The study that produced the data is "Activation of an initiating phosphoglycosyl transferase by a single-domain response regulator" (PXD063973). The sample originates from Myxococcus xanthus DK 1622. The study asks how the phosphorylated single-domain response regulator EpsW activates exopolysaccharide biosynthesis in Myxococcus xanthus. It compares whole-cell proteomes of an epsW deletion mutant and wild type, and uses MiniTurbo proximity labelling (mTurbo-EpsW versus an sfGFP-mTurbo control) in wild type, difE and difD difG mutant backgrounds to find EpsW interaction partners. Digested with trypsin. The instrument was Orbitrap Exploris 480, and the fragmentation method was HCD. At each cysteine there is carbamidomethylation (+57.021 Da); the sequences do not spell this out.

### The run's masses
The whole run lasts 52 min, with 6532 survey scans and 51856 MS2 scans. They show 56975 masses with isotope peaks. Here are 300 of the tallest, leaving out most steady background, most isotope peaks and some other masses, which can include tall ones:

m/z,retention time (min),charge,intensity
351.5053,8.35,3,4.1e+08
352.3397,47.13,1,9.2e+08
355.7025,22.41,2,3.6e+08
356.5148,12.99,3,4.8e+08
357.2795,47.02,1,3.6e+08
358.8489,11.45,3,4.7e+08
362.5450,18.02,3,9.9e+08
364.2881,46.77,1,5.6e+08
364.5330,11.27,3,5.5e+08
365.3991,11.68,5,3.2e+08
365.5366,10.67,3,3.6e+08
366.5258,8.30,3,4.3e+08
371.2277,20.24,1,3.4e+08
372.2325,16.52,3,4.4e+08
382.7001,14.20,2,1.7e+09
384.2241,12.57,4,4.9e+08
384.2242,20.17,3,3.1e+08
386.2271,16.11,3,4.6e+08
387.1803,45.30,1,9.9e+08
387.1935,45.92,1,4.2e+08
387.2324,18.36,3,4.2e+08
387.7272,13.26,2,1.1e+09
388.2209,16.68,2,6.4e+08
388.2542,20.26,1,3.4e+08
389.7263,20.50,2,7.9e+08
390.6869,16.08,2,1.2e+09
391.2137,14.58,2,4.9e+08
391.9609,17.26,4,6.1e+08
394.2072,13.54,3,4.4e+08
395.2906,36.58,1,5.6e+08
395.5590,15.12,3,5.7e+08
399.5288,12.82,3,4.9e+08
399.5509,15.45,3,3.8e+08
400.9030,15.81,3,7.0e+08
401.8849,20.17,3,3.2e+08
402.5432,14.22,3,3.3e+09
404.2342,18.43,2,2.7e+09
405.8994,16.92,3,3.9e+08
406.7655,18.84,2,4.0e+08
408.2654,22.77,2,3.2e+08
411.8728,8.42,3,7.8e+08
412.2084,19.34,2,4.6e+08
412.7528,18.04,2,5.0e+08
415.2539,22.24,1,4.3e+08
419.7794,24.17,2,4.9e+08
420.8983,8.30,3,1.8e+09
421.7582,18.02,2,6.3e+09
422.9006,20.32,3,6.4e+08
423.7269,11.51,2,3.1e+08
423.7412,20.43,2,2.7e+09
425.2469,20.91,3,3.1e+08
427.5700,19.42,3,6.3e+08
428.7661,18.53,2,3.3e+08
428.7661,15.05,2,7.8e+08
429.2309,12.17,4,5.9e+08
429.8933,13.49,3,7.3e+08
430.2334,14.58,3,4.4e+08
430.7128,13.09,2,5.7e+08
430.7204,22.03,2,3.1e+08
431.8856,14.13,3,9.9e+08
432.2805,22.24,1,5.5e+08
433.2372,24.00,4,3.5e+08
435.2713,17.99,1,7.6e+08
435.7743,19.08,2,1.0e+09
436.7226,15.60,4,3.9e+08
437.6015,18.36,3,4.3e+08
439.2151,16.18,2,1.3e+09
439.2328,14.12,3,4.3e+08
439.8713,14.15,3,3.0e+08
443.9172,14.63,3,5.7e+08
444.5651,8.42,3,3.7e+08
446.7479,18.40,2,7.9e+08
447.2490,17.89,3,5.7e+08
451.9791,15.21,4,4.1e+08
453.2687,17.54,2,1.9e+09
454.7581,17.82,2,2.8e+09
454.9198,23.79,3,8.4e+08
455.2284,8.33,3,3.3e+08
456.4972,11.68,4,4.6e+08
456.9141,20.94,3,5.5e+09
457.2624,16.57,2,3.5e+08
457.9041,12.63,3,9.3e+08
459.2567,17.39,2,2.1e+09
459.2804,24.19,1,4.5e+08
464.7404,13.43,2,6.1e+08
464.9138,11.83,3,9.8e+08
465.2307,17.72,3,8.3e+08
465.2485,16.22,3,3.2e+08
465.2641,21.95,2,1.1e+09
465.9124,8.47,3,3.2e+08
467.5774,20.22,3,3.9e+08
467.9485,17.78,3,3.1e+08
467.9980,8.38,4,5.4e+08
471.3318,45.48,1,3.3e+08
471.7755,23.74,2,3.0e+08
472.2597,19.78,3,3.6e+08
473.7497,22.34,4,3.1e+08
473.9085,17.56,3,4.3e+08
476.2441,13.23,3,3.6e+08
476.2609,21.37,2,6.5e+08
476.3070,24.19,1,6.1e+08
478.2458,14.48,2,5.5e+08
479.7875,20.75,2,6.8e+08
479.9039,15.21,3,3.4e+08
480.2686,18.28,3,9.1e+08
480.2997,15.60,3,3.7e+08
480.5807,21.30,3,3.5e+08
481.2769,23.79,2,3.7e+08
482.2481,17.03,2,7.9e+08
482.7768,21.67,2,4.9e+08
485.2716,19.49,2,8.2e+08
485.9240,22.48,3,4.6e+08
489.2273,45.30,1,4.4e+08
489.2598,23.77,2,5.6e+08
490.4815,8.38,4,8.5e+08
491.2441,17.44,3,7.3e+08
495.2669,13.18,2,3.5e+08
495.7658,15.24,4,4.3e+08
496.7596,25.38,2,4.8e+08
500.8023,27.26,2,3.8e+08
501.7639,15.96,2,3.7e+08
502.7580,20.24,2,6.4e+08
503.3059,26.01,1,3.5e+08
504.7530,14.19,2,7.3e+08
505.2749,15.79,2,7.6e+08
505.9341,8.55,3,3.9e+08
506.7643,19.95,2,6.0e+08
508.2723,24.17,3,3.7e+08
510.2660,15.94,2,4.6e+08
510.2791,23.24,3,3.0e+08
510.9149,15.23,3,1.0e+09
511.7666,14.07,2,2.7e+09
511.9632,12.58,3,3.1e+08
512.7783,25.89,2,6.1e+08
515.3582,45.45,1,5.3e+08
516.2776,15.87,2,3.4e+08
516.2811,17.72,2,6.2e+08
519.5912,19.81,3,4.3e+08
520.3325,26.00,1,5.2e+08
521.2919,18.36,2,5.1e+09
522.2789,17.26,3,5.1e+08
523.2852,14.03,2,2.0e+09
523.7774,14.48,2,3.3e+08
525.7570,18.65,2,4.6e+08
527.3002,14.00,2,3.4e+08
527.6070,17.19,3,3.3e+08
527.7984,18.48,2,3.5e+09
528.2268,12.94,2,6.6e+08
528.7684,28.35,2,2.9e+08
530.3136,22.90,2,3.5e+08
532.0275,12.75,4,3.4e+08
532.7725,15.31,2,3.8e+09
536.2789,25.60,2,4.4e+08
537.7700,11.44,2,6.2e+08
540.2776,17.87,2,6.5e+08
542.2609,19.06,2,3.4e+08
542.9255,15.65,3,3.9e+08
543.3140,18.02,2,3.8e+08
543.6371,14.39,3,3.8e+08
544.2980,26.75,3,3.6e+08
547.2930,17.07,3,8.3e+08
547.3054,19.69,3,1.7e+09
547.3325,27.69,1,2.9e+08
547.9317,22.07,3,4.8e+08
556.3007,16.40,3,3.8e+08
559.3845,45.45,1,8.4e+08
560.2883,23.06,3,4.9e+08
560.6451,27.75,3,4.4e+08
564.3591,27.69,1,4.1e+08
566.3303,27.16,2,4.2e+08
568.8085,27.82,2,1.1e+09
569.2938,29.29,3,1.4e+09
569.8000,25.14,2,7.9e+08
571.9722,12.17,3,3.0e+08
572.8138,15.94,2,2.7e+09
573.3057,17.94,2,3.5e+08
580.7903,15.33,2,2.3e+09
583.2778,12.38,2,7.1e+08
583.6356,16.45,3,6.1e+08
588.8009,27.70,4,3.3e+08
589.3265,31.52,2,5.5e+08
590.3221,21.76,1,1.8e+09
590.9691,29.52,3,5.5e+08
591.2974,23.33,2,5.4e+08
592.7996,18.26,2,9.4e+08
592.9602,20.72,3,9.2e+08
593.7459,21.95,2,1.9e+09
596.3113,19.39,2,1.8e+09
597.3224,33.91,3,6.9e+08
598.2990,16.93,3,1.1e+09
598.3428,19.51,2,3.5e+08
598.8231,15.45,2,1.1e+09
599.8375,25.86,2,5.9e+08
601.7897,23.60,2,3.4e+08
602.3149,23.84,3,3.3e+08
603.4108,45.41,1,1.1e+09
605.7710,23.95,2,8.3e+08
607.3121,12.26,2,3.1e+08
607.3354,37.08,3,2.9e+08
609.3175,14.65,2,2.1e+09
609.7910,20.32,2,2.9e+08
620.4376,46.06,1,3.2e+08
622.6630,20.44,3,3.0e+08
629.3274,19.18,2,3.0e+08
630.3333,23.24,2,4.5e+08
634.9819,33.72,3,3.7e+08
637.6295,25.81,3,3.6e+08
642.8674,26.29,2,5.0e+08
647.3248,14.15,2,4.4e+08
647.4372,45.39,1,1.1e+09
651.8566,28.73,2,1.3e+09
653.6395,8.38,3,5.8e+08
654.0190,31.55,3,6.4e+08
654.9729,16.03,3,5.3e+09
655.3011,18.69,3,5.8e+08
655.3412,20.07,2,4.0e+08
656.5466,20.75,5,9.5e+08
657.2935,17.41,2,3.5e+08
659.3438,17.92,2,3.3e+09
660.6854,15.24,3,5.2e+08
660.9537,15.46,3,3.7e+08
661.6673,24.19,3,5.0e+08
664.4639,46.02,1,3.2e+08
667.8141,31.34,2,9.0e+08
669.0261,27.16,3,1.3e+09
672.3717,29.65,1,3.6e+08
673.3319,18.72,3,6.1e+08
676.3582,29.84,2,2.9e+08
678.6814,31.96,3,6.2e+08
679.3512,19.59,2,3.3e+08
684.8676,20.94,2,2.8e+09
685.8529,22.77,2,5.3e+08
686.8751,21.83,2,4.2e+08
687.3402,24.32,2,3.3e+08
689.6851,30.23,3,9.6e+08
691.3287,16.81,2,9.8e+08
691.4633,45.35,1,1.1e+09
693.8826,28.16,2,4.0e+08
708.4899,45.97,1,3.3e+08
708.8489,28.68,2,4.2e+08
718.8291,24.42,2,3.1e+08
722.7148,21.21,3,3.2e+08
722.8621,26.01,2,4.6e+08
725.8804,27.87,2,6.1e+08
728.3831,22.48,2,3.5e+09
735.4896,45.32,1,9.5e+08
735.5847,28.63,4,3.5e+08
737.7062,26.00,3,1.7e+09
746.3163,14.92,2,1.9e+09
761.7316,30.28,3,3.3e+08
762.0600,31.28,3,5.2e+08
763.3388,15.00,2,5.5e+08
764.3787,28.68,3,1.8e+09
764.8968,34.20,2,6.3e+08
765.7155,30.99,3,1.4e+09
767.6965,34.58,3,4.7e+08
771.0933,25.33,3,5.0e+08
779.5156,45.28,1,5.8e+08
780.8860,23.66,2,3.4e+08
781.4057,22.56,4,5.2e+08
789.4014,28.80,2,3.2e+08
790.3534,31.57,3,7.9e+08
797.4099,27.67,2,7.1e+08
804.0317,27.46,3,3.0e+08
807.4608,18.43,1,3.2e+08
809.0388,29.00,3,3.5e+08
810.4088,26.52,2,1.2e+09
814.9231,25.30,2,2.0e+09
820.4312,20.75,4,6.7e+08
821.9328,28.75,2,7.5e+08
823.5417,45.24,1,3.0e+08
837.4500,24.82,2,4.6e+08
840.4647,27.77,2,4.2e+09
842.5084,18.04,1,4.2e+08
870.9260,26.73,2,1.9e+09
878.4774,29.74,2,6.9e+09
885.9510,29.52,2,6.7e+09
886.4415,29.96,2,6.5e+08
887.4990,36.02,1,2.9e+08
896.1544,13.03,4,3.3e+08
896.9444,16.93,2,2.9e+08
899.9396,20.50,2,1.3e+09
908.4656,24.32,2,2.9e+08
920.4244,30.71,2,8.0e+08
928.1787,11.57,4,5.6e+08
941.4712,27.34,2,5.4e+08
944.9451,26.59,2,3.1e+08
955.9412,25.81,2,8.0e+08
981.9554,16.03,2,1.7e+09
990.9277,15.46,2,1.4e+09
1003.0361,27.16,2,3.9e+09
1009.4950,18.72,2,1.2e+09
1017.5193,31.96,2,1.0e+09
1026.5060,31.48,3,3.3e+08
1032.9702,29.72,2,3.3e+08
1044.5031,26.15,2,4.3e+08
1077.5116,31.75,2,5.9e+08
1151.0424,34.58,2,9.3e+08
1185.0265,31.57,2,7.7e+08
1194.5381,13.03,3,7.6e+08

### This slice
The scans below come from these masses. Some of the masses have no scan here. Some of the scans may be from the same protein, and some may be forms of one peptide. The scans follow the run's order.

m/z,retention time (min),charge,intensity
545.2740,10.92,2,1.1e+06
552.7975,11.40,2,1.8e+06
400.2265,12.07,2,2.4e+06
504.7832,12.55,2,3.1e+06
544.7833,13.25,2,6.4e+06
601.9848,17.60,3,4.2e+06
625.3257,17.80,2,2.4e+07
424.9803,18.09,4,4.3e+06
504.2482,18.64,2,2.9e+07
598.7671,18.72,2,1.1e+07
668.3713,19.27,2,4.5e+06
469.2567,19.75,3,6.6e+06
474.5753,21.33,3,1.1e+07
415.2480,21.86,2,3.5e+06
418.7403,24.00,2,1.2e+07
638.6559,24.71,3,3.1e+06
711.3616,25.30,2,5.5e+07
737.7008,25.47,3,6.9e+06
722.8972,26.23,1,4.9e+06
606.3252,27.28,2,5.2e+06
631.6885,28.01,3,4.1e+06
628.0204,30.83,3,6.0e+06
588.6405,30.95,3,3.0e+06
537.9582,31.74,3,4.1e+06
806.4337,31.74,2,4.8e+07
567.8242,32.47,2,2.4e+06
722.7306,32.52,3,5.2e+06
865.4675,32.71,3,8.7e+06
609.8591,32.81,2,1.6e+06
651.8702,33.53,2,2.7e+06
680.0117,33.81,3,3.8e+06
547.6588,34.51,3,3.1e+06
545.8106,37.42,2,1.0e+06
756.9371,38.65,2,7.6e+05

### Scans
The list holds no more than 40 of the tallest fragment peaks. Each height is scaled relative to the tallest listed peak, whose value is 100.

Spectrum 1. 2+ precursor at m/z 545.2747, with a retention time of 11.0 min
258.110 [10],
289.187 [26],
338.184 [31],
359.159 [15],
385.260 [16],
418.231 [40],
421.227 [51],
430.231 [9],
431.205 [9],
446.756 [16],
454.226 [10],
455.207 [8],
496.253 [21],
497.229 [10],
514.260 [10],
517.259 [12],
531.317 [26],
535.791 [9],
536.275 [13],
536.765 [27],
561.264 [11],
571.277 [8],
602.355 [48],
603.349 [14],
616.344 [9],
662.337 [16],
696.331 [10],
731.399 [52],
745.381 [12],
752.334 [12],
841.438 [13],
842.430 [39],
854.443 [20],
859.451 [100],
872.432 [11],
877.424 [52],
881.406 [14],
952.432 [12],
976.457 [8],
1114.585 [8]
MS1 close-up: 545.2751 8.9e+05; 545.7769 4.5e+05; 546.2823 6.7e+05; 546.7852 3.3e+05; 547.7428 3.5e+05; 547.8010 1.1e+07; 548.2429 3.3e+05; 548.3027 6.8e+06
Peak labels: {"289.187": "y3", "418.231": "y4", "531.317": "y5", "602.355": "y6", "731.399": "y7", "859.451": "y8", "430.231": "y8++", "359.159": "b3", "841.438": "y8-H2O", "842.430": "y8-NH3", "421.227": "y8-H2O++", "536.275": "prec-H2O++", "536.765": "prec-NH3++", "258.110": "internal EQ"}
Best hit: TEQEAIEAAK
Chance of being right: 99%

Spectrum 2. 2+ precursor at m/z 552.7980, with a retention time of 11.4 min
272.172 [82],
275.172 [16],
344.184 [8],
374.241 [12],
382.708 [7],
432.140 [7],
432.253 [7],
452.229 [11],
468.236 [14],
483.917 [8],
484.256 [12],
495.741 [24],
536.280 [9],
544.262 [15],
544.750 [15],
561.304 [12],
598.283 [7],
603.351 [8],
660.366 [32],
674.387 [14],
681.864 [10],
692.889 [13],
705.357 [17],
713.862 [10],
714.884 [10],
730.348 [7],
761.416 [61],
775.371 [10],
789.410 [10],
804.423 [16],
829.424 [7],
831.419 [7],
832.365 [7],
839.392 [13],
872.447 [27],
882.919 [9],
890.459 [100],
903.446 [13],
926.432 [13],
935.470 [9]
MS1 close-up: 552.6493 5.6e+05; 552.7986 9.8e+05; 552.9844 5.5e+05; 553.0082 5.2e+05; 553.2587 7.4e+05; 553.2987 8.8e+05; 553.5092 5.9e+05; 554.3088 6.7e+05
Peak labels: {"275.172": "y3", "374.241": "y4", "603.351": "y6", "660.366": "y7", "761.416": "y8", "890.459": "y9", "344.184": "b3", "872.447": "y9-H2O"}
Best hit: TLETGTQVAGK
Chance of being right: 99%

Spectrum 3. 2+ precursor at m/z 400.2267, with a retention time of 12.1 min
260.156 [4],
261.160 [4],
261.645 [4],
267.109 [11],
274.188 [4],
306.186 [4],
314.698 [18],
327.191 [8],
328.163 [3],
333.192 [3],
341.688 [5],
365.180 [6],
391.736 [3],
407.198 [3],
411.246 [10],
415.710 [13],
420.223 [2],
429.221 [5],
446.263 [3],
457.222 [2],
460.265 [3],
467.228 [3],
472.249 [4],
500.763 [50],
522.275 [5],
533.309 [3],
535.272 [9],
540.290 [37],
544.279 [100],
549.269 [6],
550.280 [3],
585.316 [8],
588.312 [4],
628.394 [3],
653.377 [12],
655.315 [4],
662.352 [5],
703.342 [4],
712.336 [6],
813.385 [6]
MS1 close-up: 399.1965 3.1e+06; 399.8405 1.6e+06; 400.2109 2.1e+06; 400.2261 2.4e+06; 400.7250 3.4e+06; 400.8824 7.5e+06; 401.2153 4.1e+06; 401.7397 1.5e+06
Peak labels: nothing assigned
Best hit: none found

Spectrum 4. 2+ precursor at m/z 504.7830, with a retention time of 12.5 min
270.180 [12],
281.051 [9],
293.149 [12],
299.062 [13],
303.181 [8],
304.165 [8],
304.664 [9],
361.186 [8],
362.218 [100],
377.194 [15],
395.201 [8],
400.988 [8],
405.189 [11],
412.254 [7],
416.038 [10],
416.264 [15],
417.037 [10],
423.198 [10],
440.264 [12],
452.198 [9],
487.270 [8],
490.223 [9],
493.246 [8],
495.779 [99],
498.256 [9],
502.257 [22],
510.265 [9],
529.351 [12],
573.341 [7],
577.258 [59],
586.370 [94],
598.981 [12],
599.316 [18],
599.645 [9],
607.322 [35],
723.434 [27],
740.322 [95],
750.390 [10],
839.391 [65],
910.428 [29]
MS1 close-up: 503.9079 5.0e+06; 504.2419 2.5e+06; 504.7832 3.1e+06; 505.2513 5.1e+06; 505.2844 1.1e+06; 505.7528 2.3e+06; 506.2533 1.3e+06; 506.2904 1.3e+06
Peak labels: {"303.181": "y2", "416.264": "y3", "529.351": "y4", "586.370": "y5", "723.434": "y6", "362.218": "y6++", "440.264": "y8++", "423.198": "b4", "405.189": "b4-H2O", "495.779": "prec-H2O++"}
Best hit: EGVHGIIQR
Chance of being right: 99%

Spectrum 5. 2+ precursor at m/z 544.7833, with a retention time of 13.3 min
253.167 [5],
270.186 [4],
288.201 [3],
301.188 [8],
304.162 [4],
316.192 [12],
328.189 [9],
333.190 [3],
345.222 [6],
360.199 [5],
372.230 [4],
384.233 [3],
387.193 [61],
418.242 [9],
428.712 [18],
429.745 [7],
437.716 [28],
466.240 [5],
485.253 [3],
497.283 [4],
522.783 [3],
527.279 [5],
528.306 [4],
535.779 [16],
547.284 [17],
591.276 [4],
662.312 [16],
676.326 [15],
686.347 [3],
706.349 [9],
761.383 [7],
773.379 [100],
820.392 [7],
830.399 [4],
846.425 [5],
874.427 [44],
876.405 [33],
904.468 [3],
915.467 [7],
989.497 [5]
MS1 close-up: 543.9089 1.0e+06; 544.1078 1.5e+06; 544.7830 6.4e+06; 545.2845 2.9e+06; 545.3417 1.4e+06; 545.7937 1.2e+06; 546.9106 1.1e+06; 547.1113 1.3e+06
Peak labels: {"418.242": "y4", "547.284": "y5", "676.326": "y6", "773.379": "y7", "387.193": "y7++", "874.427": "y8", "437.716": "y8++", "428.712": "y8-H2O++", "485.253": "y9-H2O++", "535.779": "prec-H2O++"}
Best hit: TLTPEEAATR
Chance of being right: 99%
Probable co-eluting peptide: LRNPASFER, 2+, precursor 545.29. Ions: y2 304.162, b3 384.233, y6 706.349, y7 820.392, b8 915.467

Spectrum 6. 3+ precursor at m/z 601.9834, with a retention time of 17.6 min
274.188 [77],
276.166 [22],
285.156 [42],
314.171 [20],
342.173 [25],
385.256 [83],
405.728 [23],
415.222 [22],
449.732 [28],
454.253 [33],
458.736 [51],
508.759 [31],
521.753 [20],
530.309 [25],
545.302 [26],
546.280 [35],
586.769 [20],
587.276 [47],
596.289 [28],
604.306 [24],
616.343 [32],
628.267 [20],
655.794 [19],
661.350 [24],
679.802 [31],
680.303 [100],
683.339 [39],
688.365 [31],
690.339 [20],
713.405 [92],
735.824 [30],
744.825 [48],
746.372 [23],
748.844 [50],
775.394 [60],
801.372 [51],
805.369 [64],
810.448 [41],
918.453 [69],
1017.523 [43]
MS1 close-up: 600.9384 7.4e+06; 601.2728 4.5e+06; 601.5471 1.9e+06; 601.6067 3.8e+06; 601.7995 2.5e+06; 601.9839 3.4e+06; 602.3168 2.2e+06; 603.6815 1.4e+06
Peak labels: {"385.256": "y3", "688.365": "y6", "775.394": "y7", "746.372": "y13++", "415.222": "b7++", "458.736": "b8++", "285.156": "y5-H2O++", "449.732": "b8-H2O++"}
Best hit: ALQHLHESLSTSDPLR
Chance of being right: 90%

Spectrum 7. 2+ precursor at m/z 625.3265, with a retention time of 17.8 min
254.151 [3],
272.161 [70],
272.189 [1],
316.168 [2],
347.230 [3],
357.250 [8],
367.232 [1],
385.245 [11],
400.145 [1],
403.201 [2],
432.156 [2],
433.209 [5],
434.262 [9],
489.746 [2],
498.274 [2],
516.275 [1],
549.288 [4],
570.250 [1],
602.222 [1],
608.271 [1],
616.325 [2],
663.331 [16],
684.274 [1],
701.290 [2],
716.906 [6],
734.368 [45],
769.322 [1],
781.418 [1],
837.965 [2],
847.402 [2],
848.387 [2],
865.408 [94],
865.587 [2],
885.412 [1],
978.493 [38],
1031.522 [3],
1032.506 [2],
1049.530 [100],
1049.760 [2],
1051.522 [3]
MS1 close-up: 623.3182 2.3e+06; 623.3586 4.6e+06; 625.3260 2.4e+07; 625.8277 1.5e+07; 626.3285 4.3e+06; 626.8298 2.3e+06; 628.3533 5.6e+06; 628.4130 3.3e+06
Peak labels: {"347.230": "y3", "434.262": "y4", "549.288": "y5", "663.331": "y6", "734.368": "y7", "865.408": "y8", "433.209": "y8++", "978.493": "y9", "489.746": "y9++", "1049.530": "y10", "272.161": "b3", "385.245": "b4", "847.402": "y8-H2O", "848.387": "y8-NH3", "1031.522": "y10-H2O", "1032.506": "y10-NH3", "254.151": "b3-H2O", "367.232": "b4-H2O", "498.274": "b5-H2O", "885.412": "b9-H2O", "357.250": "a4", "616.325": "prec-H2O++", "316.168": "internal AIM", "432.156": "internal MAND"}
Best hit: TVAIMANDSTVK
Chance of being right: 99%

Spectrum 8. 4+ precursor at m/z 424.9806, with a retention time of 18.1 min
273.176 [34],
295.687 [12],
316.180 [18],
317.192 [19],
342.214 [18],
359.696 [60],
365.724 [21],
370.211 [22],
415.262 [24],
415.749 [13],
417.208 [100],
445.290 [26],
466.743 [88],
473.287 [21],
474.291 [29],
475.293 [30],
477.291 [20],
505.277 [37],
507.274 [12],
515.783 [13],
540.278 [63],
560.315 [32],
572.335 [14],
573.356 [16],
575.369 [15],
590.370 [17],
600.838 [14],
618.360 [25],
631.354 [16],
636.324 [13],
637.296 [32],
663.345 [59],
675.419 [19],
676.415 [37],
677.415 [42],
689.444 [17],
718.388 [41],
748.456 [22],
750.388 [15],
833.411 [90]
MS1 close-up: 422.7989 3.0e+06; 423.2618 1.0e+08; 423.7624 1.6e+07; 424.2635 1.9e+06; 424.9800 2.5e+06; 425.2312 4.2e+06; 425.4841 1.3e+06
Peak labels: {"317.192": "y3", "445.290": "y4", "560.315": "y5", "631.354": "y6", "316.180": "y6++", "718.388": "y7", "359.696": "y7++", "833.411": "y8", "417.208": "y8++", "466.743": "y9++", "540.278": "y10++", "505.277": "b5", "618.360": "b6", "590.370": "a6", "342.214": "internal KGGV"}
Best hit: YKGGVLFVDSADKAAR
Chance of being right: 99%

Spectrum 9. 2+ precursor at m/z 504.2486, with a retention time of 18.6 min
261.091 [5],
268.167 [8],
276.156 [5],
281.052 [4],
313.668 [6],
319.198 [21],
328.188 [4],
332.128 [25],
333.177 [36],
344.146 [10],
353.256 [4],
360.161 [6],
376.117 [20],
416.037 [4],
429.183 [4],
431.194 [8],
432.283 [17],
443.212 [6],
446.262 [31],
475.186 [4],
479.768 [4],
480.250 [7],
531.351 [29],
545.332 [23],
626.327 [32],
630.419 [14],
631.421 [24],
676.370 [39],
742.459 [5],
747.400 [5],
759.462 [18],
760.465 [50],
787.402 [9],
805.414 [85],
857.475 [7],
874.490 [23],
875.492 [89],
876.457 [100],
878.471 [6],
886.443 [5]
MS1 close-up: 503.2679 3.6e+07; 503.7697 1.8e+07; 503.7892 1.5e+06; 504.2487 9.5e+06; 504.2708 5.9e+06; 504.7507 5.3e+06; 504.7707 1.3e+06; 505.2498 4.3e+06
Peak labels: {"276.156": "y2", "333.177": "y3", "446.262": "y4", "545.332": "y5", "676.370": "y6", "805.414": "y7", "876.457": "y8", "332.128": "b3", "787.402": "y7-H2O", "261.091": "internal EM", "360.161": "internal EMV", "431.194": "internal AEMV"}
Best hit: MAEMVIGEK
Chance of being right: 99%
Probable co-eluting peptide: MDEVVLATK, 2+, precursor 503.27. Ions: y3 319.198, b3 376.117, y4 432.283, b4 475.186, y5 531.351, y6 630.419, y7 759.462, y8 874.490

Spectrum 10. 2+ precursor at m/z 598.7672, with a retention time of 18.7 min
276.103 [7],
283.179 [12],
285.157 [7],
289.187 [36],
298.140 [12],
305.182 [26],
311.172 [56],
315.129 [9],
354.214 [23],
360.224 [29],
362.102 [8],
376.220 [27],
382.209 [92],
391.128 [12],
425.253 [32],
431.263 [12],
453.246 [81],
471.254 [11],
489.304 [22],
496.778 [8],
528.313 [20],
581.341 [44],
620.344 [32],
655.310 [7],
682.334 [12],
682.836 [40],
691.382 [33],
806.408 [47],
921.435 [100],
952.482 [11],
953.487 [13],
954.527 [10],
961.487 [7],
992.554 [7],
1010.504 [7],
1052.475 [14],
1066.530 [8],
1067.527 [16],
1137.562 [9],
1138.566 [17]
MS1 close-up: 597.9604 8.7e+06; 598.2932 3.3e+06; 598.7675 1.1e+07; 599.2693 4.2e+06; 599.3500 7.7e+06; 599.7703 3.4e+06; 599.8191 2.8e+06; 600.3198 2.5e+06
Peak labels: {"305.182": "y3", "376.220": "y4", "489.304": "y5", "620.344": "y6", "691.382": "y7", "806.408": "y8", "921.435": "y9", "1052.475": "y10", "276.103": "b3", "391.128": "b4", "362.102": "internal MDD"}
Best hit: SGMDDAMLASAK
Chance of being right: 95%

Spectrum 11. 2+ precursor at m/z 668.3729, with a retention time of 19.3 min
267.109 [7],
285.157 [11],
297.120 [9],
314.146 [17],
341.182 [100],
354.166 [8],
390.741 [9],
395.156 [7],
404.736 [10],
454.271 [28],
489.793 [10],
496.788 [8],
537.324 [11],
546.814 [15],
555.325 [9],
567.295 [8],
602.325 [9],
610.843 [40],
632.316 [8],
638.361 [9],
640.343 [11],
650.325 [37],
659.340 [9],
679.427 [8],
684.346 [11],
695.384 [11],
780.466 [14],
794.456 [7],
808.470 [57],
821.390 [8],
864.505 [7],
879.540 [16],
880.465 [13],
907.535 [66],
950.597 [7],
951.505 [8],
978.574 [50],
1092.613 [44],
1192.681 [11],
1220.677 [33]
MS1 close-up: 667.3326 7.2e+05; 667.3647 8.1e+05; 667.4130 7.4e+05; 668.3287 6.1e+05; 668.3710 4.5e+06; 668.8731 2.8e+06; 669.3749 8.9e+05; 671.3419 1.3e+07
Peak labels: {"638.361": "b6", "695.384": "b7", "808.470": "b8", "404.736": "b8++", "907.535": "b9", "454.271": "b9++", "978.574": "b10", "489.793": "b10++", "1092.613": "b11", "546.814": "b11++", "1220.677": "b12", "610.843": "b12++", "602.325": "b12-NH3++", "879.540": "a9", "1192.681": "a12", "285.157": "internal VAN", "314.146": "internal ANQ"}
Best hit: IDGRPVGIVANQP
Chance of being right: 99%

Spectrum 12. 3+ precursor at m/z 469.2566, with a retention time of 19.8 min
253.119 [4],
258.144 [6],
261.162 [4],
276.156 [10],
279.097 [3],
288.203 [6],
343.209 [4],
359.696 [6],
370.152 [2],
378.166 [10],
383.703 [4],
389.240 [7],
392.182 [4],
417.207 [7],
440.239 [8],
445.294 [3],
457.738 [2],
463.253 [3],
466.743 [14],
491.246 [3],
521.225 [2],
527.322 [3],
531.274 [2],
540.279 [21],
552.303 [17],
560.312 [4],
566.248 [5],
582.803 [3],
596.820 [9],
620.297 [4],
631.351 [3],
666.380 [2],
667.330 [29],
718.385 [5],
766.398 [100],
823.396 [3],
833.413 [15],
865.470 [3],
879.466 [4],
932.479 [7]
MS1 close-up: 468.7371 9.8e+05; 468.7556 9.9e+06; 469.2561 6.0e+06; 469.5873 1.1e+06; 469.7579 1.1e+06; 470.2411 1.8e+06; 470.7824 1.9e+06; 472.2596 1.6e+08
Compared with scan 8, this peptide measures about 291.15 Da lighter. The peaks in common include scan 8's y5, y6, y7, y7++, y8, y8++, y9++ and y10++.
Peak labels: {"445.294": "y4", "560.312": "y5", "631.351": "y6", "718.385": "y7", "359.696": "y7++", "833.413": "y8", "417.207": "y8++", "932.479": "y9", "466.743": "y9++", "540.279": "y10++", "596.820": "y11++", "457.738": "y9-H2O++", "531.274": "y10-H2O++", "463.253": "prec-H2O+++"}
Best hit: GGVLFVDSADKAAR
Chance of being right: 90%
Probable co-eluting peptide: AVVDYLEK, 2+, precursor 468.76. Ions: y2 276.156, y3 389.240, y4 552.303, y5 667.330, y6 766.398, y7 865.470

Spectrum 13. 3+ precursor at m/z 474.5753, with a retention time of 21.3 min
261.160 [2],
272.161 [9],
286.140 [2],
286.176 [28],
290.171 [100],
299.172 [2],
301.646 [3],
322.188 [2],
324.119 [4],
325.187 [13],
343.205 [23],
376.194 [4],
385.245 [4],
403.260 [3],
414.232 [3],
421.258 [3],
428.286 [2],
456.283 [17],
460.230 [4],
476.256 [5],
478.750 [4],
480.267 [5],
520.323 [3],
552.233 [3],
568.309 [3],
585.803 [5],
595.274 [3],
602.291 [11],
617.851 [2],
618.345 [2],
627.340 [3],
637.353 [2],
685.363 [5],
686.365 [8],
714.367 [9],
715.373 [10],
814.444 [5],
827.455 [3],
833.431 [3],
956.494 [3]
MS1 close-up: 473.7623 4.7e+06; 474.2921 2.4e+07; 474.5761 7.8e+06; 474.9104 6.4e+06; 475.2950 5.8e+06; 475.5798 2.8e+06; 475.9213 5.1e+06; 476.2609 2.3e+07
Peak labels: {"627.340": "b6", "714.367": "b7"}
Best hit: LLVDEGSFVEDAK
Chance of being right: 60%

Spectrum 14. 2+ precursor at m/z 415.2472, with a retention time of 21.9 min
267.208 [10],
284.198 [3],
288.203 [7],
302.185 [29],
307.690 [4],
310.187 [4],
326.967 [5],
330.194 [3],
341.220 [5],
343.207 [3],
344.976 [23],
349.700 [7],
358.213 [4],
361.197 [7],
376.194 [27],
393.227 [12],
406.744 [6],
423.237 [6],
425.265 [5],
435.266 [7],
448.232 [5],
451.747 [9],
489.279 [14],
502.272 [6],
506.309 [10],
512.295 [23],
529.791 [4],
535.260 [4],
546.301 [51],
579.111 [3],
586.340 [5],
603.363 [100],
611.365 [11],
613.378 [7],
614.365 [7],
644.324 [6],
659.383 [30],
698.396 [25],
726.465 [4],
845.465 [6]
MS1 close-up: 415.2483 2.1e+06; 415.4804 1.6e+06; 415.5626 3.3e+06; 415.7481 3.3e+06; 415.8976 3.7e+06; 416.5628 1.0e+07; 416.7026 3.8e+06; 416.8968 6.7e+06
Peak labels: {"376.194": "y4", "489.279": "y5", "546.301": "y6", "659.383": "y7", "330.194": "y7++", "284.198": "b3", "341.220": "b4"}
Best hit: GILGLGSGR
Chance of being right: 95%
Probable co-eluting peptide: AGLTGFSVSHLR, 3+, precursor 415.56. Ions: y2 288.203, y3 425.265, y4 512.295, y5 611.365, y6 698.396, y7 845.465

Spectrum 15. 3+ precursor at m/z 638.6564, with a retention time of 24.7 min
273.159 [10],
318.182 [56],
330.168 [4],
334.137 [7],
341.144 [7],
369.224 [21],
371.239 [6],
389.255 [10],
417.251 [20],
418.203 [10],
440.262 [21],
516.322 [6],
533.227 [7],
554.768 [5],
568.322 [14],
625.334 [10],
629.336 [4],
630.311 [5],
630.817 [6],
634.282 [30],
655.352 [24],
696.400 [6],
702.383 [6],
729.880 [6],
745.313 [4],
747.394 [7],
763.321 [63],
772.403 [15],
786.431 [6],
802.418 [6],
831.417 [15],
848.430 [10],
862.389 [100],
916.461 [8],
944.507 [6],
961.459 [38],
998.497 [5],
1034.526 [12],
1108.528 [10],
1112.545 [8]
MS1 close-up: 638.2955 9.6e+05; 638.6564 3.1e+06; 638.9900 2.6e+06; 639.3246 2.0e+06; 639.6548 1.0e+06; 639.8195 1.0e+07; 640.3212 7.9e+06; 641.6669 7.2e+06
Peak labels: {"369.224": "y3", "440.262": "y4", "568.322": "y5", "655.352": "y6", "802.418": "y7", "916.461": "y8", "625.334": "b5", "772.403": "b6", "998.497": "b8", "1112.545": "b9", "630.311": "b10++", "341.144": "internal PEN", "630.817": "b10++ 13C"}
Best hit: KYIGYFPENFSQAPPR
Chance of being right: 99%

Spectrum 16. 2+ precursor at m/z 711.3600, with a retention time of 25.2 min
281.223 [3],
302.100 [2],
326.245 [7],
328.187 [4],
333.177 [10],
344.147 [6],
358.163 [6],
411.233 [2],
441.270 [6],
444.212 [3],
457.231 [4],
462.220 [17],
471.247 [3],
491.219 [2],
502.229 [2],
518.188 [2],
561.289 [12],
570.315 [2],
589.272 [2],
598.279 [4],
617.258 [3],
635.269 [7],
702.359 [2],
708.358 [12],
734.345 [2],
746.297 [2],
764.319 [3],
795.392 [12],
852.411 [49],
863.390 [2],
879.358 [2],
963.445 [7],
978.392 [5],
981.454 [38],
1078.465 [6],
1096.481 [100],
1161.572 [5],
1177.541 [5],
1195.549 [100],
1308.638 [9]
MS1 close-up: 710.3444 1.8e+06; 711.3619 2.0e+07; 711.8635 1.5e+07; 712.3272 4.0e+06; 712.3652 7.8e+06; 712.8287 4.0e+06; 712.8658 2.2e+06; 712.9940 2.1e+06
Peak labels: {"333.177": "y3", "462.220": "y4", "561.289": "y5", "708.358": "y6", "795.392": "y7", "852.411": "y8", "981.454": "y9", "1096.481": "y10", "1195.549": "y11", "598.279": "y11++", "1308.638": "y12", "326.245": "b3", "441.270": "b4", "570.315": "b5", "444.212": "y4-H2O", "963.445": "y9-H2O", "1078.465": "y10-H2O", "1177.541": "y11-H2O", "589.272": "y11-H2O++", "702.359": "prec-H2O++", "302.100": "internal DEG", "328.187": "internal LVD", "344.147": "internal VDE", "457.231": "internal LVDE"}
Best hit: LLVDEGSFVEDAK
Chance of being right: 99%

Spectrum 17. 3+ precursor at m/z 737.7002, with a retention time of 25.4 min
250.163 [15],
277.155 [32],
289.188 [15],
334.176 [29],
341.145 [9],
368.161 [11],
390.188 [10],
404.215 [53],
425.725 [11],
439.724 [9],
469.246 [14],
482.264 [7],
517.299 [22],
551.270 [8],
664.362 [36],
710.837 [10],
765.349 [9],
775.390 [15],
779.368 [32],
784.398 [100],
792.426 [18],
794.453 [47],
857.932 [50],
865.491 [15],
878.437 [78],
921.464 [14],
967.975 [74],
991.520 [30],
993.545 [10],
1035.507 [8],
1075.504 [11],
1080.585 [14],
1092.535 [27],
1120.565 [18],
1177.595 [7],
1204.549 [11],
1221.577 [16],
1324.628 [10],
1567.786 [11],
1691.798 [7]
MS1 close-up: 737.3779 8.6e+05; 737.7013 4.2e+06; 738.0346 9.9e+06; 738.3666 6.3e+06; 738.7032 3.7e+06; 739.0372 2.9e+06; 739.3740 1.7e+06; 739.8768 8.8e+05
Peak labels: {"794.453": "y7", "865.491": "y8", "993.545": "y9", "1080.585": "y10", "1567.786": "y14", "784.398": "y14++", "857.932": "y15++", "967.975": "y17++", "277.155": "b2", "334.176": "b3", "775.390": "y14-H2O++", "341.145": "internal PEN", "368.161": "internal GYF"}
Best hit: YIGYFPENFSQAPPRAEPK
Chance of being right: 90%

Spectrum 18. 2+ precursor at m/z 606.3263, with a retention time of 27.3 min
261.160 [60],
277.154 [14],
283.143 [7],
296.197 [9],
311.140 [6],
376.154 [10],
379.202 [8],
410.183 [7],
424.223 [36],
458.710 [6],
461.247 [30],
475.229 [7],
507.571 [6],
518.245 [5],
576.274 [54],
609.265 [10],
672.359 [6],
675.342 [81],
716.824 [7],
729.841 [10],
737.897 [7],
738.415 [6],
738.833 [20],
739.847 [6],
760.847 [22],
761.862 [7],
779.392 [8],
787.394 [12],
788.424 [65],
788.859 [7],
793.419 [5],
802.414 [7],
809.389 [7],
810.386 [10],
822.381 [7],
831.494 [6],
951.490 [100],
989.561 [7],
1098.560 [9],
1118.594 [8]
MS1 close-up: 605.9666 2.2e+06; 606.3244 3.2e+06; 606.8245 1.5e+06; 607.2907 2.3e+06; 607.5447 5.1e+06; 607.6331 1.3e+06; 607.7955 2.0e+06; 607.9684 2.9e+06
Peak labels: {"461.247": "y5", "576.274": "y6", "675.342": "y7", "788.424": "y8", "951.490": "y9", "1098.560": "y10", "261.160": "b2", "424.223": "b3", "277.154": "internal YL", "283.143": "internal FY-CO", "311.140": "internal FY"}
Best hit: LFYLVDSAGAR
Chance of being right: 99%

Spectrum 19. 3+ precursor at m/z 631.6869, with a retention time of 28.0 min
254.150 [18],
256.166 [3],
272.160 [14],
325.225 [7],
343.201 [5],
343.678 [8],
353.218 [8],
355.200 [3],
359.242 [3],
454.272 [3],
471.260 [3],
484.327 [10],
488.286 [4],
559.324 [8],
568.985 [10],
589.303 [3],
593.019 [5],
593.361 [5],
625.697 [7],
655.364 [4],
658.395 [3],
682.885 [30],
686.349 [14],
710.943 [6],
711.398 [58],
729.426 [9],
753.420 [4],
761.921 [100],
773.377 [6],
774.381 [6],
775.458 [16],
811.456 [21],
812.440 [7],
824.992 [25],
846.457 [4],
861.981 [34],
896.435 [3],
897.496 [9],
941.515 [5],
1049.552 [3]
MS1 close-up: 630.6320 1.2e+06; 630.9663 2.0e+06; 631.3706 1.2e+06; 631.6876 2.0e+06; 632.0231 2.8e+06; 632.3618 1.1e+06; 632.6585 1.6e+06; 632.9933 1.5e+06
Peak labels: {"359.242": "y3", "488.286": "y4", "559.324": "y5", "658.395": "y6", "729.426": "y7", "941.515": "y9", "471.260": "y9++", "682.885": "y13++", "711.398": "y14++", "761.921": "y15++", "811.456": "y16++", "861.981": "y17++", "897.496": "y18++", "272.160": "b3", "753.420": "y15-NH3++", "254.150": "b3-H2O", "353.218": "b4-H2O", "454.272": "b5-H2O", "625.697": "prec-H2O+++", "355.200": "internal VTGP"}
Best hit: VATVTGPGRLPDAVAEALR
Chance of being right: 99%

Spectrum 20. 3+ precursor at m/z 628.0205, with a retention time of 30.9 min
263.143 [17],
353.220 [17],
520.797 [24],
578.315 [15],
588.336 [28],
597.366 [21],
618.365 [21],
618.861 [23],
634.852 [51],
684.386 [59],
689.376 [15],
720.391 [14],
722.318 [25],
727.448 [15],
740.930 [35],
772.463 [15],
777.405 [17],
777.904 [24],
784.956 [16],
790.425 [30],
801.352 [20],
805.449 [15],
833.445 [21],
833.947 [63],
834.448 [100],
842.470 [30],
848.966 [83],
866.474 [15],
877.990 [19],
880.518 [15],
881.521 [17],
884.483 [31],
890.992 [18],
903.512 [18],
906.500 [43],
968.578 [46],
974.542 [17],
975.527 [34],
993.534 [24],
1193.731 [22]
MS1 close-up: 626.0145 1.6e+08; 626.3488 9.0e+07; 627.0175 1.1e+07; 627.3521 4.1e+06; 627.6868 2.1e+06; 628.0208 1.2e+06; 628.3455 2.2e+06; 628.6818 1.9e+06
Peak labels: {"520.797": "y9++", "578.315": "y10++", "634.852": "y11++", "684.386": "y12++", "740.930": "y13++", "805.449": "y14++", "848.966": "y15++", "884.483": "y16++"}
Best hit: LASELVIDDIVPGDRLR selected as M+1
Chance of being right: 99%

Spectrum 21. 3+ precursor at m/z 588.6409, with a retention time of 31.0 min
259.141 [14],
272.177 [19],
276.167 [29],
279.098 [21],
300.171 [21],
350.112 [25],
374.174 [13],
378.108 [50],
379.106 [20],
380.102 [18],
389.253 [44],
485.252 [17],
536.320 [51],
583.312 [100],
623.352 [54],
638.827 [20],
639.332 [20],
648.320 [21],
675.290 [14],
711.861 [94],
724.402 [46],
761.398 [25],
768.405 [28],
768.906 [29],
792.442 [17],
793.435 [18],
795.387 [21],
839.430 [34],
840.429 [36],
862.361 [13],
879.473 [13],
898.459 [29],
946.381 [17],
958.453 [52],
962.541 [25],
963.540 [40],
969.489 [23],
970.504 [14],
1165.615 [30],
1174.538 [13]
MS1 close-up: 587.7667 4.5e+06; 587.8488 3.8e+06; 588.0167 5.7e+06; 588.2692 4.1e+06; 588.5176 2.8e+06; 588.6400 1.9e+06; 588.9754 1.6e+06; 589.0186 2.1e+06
Peak labels: {"648.320": "y5", "761.398": "y6", "898.459": "y7", "969.489": "y8", "485.252": "y8++", "1165.615": "y10", "583.312": "y10++", "711.861": "y13++", "768.405": "y14++", "638.827": "y11-H2O++", "639.332": "y11-H2O++ 13C", "768.906": "y14++ 13C"}
Best hit: DLLGAEPVAHLESAWR
Chance of being right: 99%

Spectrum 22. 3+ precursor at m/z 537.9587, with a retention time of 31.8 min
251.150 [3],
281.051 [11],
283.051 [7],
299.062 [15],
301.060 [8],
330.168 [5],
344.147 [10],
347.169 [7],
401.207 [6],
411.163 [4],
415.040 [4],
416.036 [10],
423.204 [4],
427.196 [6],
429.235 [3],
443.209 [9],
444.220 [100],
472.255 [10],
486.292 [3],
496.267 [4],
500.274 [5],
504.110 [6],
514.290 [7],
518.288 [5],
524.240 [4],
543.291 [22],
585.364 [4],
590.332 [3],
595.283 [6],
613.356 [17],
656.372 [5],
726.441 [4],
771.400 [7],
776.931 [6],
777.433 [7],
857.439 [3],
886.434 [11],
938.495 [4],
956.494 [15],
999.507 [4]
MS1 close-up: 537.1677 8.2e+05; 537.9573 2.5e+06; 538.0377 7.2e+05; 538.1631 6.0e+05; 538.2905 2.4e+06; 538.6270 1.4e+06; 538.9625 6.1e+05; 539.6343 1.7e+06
Peak labels: {"347.169": "y3", "444.220": "y4", "543.291": "y5", "656.372": "y6", "771.400": "y7", "886.434": "y8", "999.507": "y9", "401.207": "b4", "514.290": "b5", "613.356": "b6", "726.441": "b7", "956.494": "b9", "427.196": "y4-NH3", "938.495": "b9-H2O", "486.292": "a5", "585.364": "a6", "330.168": "internal SEL", "344.147": "internal IDD", "429.235": "internal SELV"}
Best hit: LASELVIDDIVPGDR
Chance of being right: 99%

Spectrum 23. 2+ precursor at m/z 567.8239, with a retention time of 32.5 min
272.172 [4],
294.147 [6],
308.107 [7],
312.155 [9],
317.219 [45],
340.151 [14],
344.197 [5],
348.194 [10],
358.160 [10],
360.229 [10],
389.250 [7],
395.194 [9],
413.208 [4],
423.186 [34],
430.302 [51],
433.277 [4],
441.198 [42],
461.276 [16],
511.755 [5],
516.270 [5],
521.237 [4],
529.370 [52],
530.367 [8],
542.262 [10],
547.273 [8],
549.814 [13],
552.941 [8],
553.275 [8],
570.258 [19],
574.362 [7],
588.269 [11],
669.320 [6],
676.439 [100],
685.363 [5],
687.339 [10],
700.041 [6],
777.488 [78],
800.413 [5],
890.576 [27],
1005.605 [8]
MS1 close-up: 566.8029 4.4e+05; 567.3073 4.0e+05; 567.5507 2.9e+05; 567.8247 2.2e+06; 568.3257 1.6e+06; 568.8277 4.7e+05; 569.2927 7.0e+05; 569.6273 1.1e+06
Peak labels: {"317.219": "y3", "430.302": "y4", "529.370": "y5", "676.439": "y6", "777.488": "y7", "389.250": "y7++", "890.576": "y8", "1005.605": "y9", "358.160": "b3", "340.151": "b3-H2O", "441.198": "b4-H2O", "588.269": "b5-H2O", "687.339": "b6-H2O", "800.413": "b7-H2O", "348.194": "internal TFV", "360.229": "internal FVL", "461.276": "internal LTFV"}
Best hit: EDLTFVLIGK
Chance of being right: 99%

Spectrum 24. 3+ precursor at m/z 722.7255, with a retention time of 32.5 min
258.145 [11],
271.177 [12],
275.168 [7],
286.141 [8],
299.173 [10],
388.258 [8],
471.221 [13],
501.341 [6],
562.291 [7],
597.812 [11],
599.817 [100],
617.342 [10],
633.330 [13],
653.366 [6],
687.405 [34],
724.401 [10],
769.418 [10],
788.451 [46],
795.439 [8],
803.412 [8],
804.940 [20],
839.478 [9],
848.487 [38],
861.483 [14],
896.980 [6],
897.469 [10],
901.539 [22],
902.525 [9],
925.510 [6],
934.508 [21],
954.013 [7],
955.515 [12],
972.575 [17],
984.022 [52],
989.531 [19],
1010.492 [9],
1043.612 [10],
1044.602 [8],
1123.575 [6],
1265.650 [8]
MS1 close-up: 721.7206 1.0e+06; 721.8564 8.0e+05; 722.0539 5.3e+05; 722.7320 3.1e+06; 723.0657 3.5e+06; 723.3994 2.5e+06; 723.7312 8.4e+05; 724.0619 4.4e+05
Peak labels: {"275.168": "y2", "388.258": "y3", "501.341": "y4", "687.405": "y6", "788.451": "y7", "901.539": "y8", "972.575": "y9", "1043.612": "y10", "848.487": "y17++", "934.508": "y19++", "299.173": "b4", "471.221": "b6", "1010.492": "b12", "1123.575": "b13", "562.291": "b13++", "597.812": "b14++", "1265.650": "b15", "633.330": "b15++", "258.145": "y2-NH3", "839.478": "y17-H2O++", "925.510": "y19-H2O++", "271.177": "a4", "286.141": "internal LGD"}
Best hit: GGALGDPAGKEGLAALTGELLQK
Chance of being right: 90%

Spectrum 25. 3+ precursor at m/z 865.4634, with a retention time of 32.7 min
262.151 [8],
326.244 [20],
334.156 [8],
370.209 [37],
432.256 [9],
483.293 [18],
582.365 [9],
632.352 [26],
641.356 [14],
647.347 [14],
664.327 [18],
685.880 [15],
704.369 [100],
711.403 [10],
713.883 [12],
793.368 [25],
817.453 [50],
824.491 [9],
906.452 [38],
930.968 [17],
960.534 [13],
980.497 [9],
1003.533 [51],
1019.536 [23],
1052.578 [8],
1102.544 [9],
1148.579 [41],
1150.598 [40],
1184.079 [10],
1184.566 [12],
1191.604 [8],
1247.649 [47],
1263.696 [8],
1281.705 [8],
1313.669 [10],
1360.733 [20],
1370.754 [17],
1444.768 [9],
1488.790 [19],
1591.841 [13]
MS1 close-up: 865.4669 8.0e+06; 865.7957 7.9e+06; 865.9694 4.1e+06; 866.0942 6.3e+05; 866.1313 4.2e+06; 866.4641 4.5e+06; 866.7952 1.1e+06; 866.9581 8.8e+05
Peak labels: {"262.151": "y2", "432.256": "y4", "647.347": "y6", "704.369": "y7", "817.453": "y8", "1003.533": "y9", "1150.598": "y10", "1313.669": "y11", "1191.604": "y21++", "326.244": "b3", "1281.705": "b12", "641.356": "b12++", "1444.768": "b13", "1591.841": "b14", "1263.696": "b12-H2O", "632.352": "b12-H2O++", "713.883": "b13-H2O++", "334.156": "internal FW"}
Best hit: VLLVDKPDATQTYFWIGNTGISR
Chance of being right: 90%

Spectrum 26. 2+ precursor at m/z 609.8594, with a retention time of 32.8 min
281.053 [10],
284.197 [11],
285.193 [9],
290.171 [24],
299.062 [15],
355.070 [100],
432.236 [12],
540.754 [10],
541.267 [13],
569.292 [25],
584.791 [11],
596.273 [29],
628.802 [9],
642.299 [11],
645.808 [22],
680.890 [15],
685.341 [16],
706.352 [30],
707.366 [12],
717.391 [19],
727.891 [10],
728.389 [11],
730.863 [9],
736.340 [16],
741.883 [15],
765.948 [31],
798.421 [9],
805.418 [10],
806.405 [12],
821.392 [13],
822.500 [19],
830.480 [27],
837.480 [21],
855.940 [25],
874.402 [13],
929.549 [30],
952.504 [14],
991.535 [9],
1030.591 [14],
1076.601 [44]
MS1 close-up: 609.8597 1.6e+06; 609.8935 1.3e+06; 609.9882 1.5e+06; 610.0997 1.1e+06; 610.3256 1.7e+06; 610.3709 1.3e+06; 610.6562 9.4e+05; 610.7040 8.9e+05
Peak labels: {"290.171": "y3", "717.391": "b6", "830.480": "b7", "929.549": "b8", "1030.591": "b9"}
Best hit: KLFAQELVTGL
Chance of being right: 75%

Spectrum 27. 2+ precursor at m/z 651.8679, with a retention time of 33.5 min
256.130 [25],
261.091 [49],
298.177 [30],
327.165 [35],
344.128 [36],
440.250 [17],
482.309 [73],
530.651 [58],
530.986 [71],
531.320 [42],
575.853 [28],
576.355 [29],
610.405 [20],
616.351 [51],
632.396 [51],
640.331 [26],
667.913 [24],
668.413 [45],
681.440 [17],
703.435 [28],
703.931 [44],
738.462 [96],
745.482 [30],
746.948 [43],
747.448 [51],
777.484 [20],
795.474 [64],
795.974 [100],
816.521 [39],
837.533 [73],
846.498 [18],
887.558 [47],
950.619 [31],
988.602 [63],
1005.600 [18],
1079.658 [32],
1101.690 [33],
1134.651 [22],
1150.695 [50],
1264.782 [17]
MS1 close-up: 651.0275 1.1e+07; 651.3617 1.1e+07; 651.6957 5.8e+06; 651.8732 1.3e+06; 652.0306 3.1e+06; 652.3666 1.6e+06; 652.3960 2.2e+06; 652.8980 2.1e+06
Peak labels: {"777.484": "y7", "1005.600": "y9", "1134.651": "y10", "616.351": "y11++"}
Best hit: APEDLTFVLIGK
Chance of being right: 80%

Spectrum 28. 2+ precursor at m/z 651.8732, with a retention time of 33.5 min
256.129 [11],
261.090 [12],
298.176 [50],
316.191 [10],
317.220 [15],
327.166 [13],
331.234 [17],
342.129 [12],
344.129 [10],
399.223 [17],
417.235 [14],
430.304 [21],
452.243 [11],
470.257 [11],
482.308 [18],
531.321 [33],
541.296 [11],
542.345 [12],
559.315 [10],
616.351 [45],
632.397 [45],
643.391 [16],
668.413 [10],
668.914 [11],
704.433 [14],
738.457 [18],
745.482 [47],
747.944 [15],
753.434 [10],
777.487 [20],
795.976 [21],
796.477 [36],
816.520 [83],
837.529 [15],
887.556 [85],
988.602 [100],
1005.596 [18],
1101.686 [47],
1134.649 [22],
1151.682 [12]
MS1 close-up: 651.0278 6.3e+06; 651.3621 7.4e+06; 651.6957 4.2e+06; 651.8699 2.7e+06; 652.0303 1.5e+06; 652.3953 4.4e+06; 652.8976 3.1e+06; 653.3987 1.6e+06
Relative to scan 23, the neutral mass is about 168.10 Da heavier. Recurring here: scan 23's y3, y4, y7 and y9.
Peak labels: {"317.220": "y3", "430.304": "y4", "777.487": "y7", "1005.596": "y9", "1134.649": "y10", "616.351": "y11++", "559.315": "y10-NH3++"}
Best hit: APEDLTFVLIGK
Chance of being right: 90%

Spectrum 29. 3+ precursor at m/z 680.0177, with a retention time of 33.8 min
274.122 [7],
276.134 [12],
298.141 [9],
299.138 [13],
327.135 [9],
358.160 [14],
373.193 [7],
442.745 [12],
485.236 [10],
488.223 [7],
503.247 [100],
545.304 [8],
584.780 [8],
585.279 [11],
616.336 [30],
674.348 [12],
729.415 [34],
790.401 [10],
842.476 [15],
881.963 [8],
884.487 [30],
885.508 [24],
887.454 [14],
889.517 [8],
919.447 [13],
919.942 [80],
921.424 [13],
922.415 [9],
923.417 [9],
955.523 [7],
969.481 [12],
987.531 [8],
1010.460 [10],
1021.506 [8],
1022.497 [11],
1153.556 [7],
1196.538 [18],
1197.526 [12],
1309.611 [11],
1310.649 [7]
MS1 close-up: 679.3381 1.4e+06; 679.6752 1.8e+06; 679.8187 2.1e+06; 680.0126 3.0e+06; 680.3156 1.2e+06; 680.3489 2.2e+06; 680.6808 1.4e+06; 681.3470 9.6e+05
Peak labels: {"503.247": "y5", "616.336": "y6", "729.415": "y7", "881.963": "y16++", "276.134": "b3", "1010.460": "b10", "1196.538": "b11", "1309.611": "b12", "485.236": "y5-H2O", "674.348": "prec-NH3+++"}
Best hit: AGFFTGAKDDWLLLPSDGK
Chance of being right: 90%

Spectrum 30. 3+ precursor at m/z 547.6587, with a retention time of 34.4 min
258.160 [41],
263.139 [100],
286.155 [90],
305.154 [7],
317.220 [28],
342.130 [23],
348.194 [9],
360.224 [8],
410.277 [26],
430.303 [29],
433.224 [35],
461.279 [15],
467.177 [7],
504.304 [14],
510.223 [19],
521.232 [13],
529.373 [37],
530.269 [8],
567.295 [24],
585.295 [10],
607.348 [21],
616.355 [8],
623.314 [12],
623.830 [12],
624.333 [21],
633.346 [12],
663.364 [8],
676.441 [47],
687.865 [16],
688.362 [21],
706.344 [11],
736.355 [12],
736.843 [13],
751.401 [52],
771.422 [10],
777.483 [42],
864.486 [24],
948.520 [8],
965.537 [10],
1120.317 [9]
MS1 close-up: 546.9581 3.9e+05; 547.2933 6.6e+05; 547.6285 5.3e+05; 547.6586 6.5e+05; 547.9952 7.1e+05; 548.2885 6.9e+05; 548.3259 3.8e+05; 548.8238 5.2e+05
Against scan 28, this peptide measures about 338.22 Da heavier. The peaks in common include scan 28's y3, y4, y7 and y11++.
Peak labels: {"317.220": "y3", "430.303": "y4", "529.373": "y5", "676.441": "y6", "777.483": "y7", "616.355": "y11++", "410.277": "b4", "751.401": "b7", "864.486": "b8", "965.537": "b9", "607.348": "y11-H2O++", "342.130": "internal PED", "348.194": "internal TFV", "461.279": "internal LTFV", "510.223": "internal PAPED"}
Best hit: KLPAPEDLTFVLIGK
Chance of being right: 99%

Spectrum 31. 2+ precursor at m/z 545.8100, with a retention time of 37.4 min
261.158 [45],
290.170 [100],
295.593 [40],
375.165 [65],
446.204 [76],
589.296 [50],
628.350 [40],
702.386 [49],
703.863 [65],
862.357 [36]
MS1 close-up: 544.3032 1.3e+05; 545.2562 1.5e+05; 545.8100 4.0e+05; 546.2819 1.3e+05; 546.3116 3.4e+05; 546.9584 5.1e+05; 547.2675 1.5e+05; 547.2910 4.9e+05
Peak labels: {"290.170": "y3", "261.158": "b2", "589.296": "b5", "702.386": "b6"}
Best hit: LFAQELVTGL
Chance of being right: 85%

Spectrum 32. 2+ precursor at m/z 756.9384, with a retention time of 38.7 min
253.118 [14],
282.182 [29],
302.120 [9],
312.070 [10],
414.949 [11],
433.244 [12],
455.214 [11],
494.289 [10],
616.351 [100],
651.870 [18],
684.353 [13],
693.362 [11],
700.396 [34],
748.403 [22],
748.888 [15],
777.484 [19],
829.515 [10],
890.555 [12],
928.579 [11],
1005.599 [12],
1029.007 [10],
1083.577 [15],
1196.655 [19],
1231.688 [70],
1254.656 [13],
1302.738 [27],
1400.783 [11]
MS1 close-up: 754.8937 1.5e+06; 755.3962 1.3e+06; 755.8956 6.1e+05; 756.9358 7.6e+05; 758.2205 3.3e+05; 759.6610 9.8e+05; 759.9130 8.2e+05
Against scan 30, the neutral mass is about 128.09 Da lighter. The peaks in common include scan 30's y7 and y11++. Moved by the same mass: scan 30's b4 to 282.182 (b3 here).
Peak labels: {"777.484": "y7", "1005.599": "y9", "1231.688": "y11", "616.351": "y11++", "1302.738": "y12", "651.870": "y12++", "700.396": "y13++", "282.182": "b3", "1083.577": "b10", "1196.655": "b11", "455.214": "internal PEDL"}
Best hit: LPAPEDLTFVLIGK
Chance of being right: 99%

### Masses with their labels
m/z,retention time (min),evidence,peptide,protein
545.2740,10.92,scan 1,TEQEAIEAAK,Carboxyl transferase domain protein (Q1D5Y2)
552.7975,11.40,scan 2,TLETGTQVAGK,"Peptidase, M16 (Pitrilysin) family (Q1DE68)"
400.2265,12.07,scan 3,unknown,-
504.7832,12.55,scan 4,EGVHGIIQR,"Peptidase, M16 (Pitrilysin) family (Q1DE68)"
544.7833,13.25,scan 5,TLTPEEAATR,TssC1 N-terminal domain-containing protein (Q1DG27)
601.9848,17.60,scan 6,ALQHLHESLSTSDPLR,TssC1 N-terminal domain-containing protein (Q1DG27)
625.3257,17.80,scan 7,TVAIMANDSTVK,Carboxyl transferase domain protein (Q1D5Y2)
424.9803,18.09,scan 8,YKGGVLFVDSADKAAR,Carboxyl transferase domain protein (Q1D5Y2)
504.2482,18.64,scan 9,MAEMVIGEK,Carboxyl transferase domain protein (Q1D5Y2)
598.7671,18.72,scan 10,SGMDDAMLASAK,"Peptidase, M16 (Pitrilysin) family (Q1DE68)"
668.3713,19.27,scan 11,IDGRPVGIVANQP,Carboxyl transferase domain protein (Q1D5Y2)
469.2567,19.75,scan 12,GGVLFVDSADKAAR,Carboxyl transferase domain protein (Q1D5Y2)
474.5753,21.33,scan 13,LLVDEGSFVEDAK (uncertain),"Carboxyl transferase domain protein (Q1D5Y2), if the peptide is right"
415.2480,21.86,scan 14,GILGLGSGR,TssC1 N-terminal domain-containing protein (Q1DG27)
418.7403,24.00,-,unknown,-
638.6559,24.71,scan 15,KYIGYFPENFSQAPPR,Carboxyl transferase domain protein (Q1D5Y2)
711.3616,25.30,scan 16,LLVDEGSFVEDAK,Carboxyl transferase domain protein (Q1D5Y2)
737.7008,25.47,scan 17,YIGYFPENFSQAPPRAEPK,Carboxyl transferase domain protein (Q1D5Y2)
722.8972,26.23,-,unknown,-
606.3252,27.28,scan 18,LFYLVDSAGAR,Carboxyl transferase domain protein (Q1D5Y2)
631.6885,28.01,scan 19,VATVTGPGRLPDAVAEALR,TssC1 N-terminal domain-containing protein (Q1DG27)
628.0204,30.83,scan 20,LASELVIDDIVPGDRLR selected as M+1,Carboxyl transferase domain protein (Q1D5Y2)
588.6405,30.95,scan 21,DLLGAEPVAHLESAWR,TssC1 N-terminal domain-containing protein (Q1DG27)
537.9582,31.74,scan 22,LASELVIDDIVPGDR,Carboxyl transferase domain protein (Q1D5Y2)
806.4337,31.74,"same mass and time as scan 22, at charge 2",LASELVIDDIVPGDR,Carboxyl transferase domain protein (Q1D5Y2)
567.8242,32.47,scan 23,EDLTFVLIGK,"Peptidase, M16 (Pitrilysin) family (Q1DE68)"
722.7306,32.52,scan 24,GGALGDPAGKEGLAALTGELLQK,"Peptidase, M16 (Pitrilysin) family (Q1DE68)"
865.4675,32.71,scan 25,VLLVDKPDATQTYFWIGNTGISR,"Peptidase, M16 (Pitrilysin) family (Q1DE68)"
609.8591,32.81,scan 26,KLFAQELVTGL (uncertain),"Carboxyl transferase domain protein (Q1D5Y2), if the peptide is right"
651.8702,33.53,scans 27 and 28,APEDLTFVLIGK,"Peptidase, M16 (Pitrilysin) family (Q1DE68)"
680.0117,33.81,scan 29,AGFFTGAKDDWLLLPSDGK,Cytosol aminopeptidase N-terminal domain protein (Q1D351)
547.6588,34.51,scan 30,KLPAPEDLTFVLIGK,"Peptidase, M16 (Pitrilysin) family (Q1DE68)"
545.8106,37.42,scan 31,LFAQELVTGL,Carboxyl transferase domain protein (Q1D5Y2)
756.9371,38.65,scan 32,LPAPEDLTFVLIGK,"Peptidase, M16 (Pitrilysin) family (Q1DE68)"

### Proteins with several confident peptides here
- Scans 1, 7, 8, 9, 11, 12, 15, 16, 17, 18, 20, 22 and 31: 13 peptides of Carboxyl transferase domain protein (MXAN_3759, Q1D5Y2). These scans cover residues 44-56, 81-92, 118-128, 196-204, 229-258, 300-309, 312-324, 326-341 and 470-486 of its 513 residues. Scans 13 and 26 may belong here too.
- Scans 2, 4, 10, 23, 24, 25, 28, 30 and 32: 9 peptides of Peptidase, M16 (Pitrilysin) family (MXAN_0792, Q1DE68). These scans cover residues 77-99, 275-297, 375-386, 396-406 and 433-456 of its 486 residues. Scan 27 may belong here too.
- Scans 5, 6, 14, 19 and 21: 5 peptides of TssC1 N-terminal domain-containing protein (MXAN_0113, Q1DG27). These scans cover residues 94-138, 222-237 and 441-449 of its 560 residues.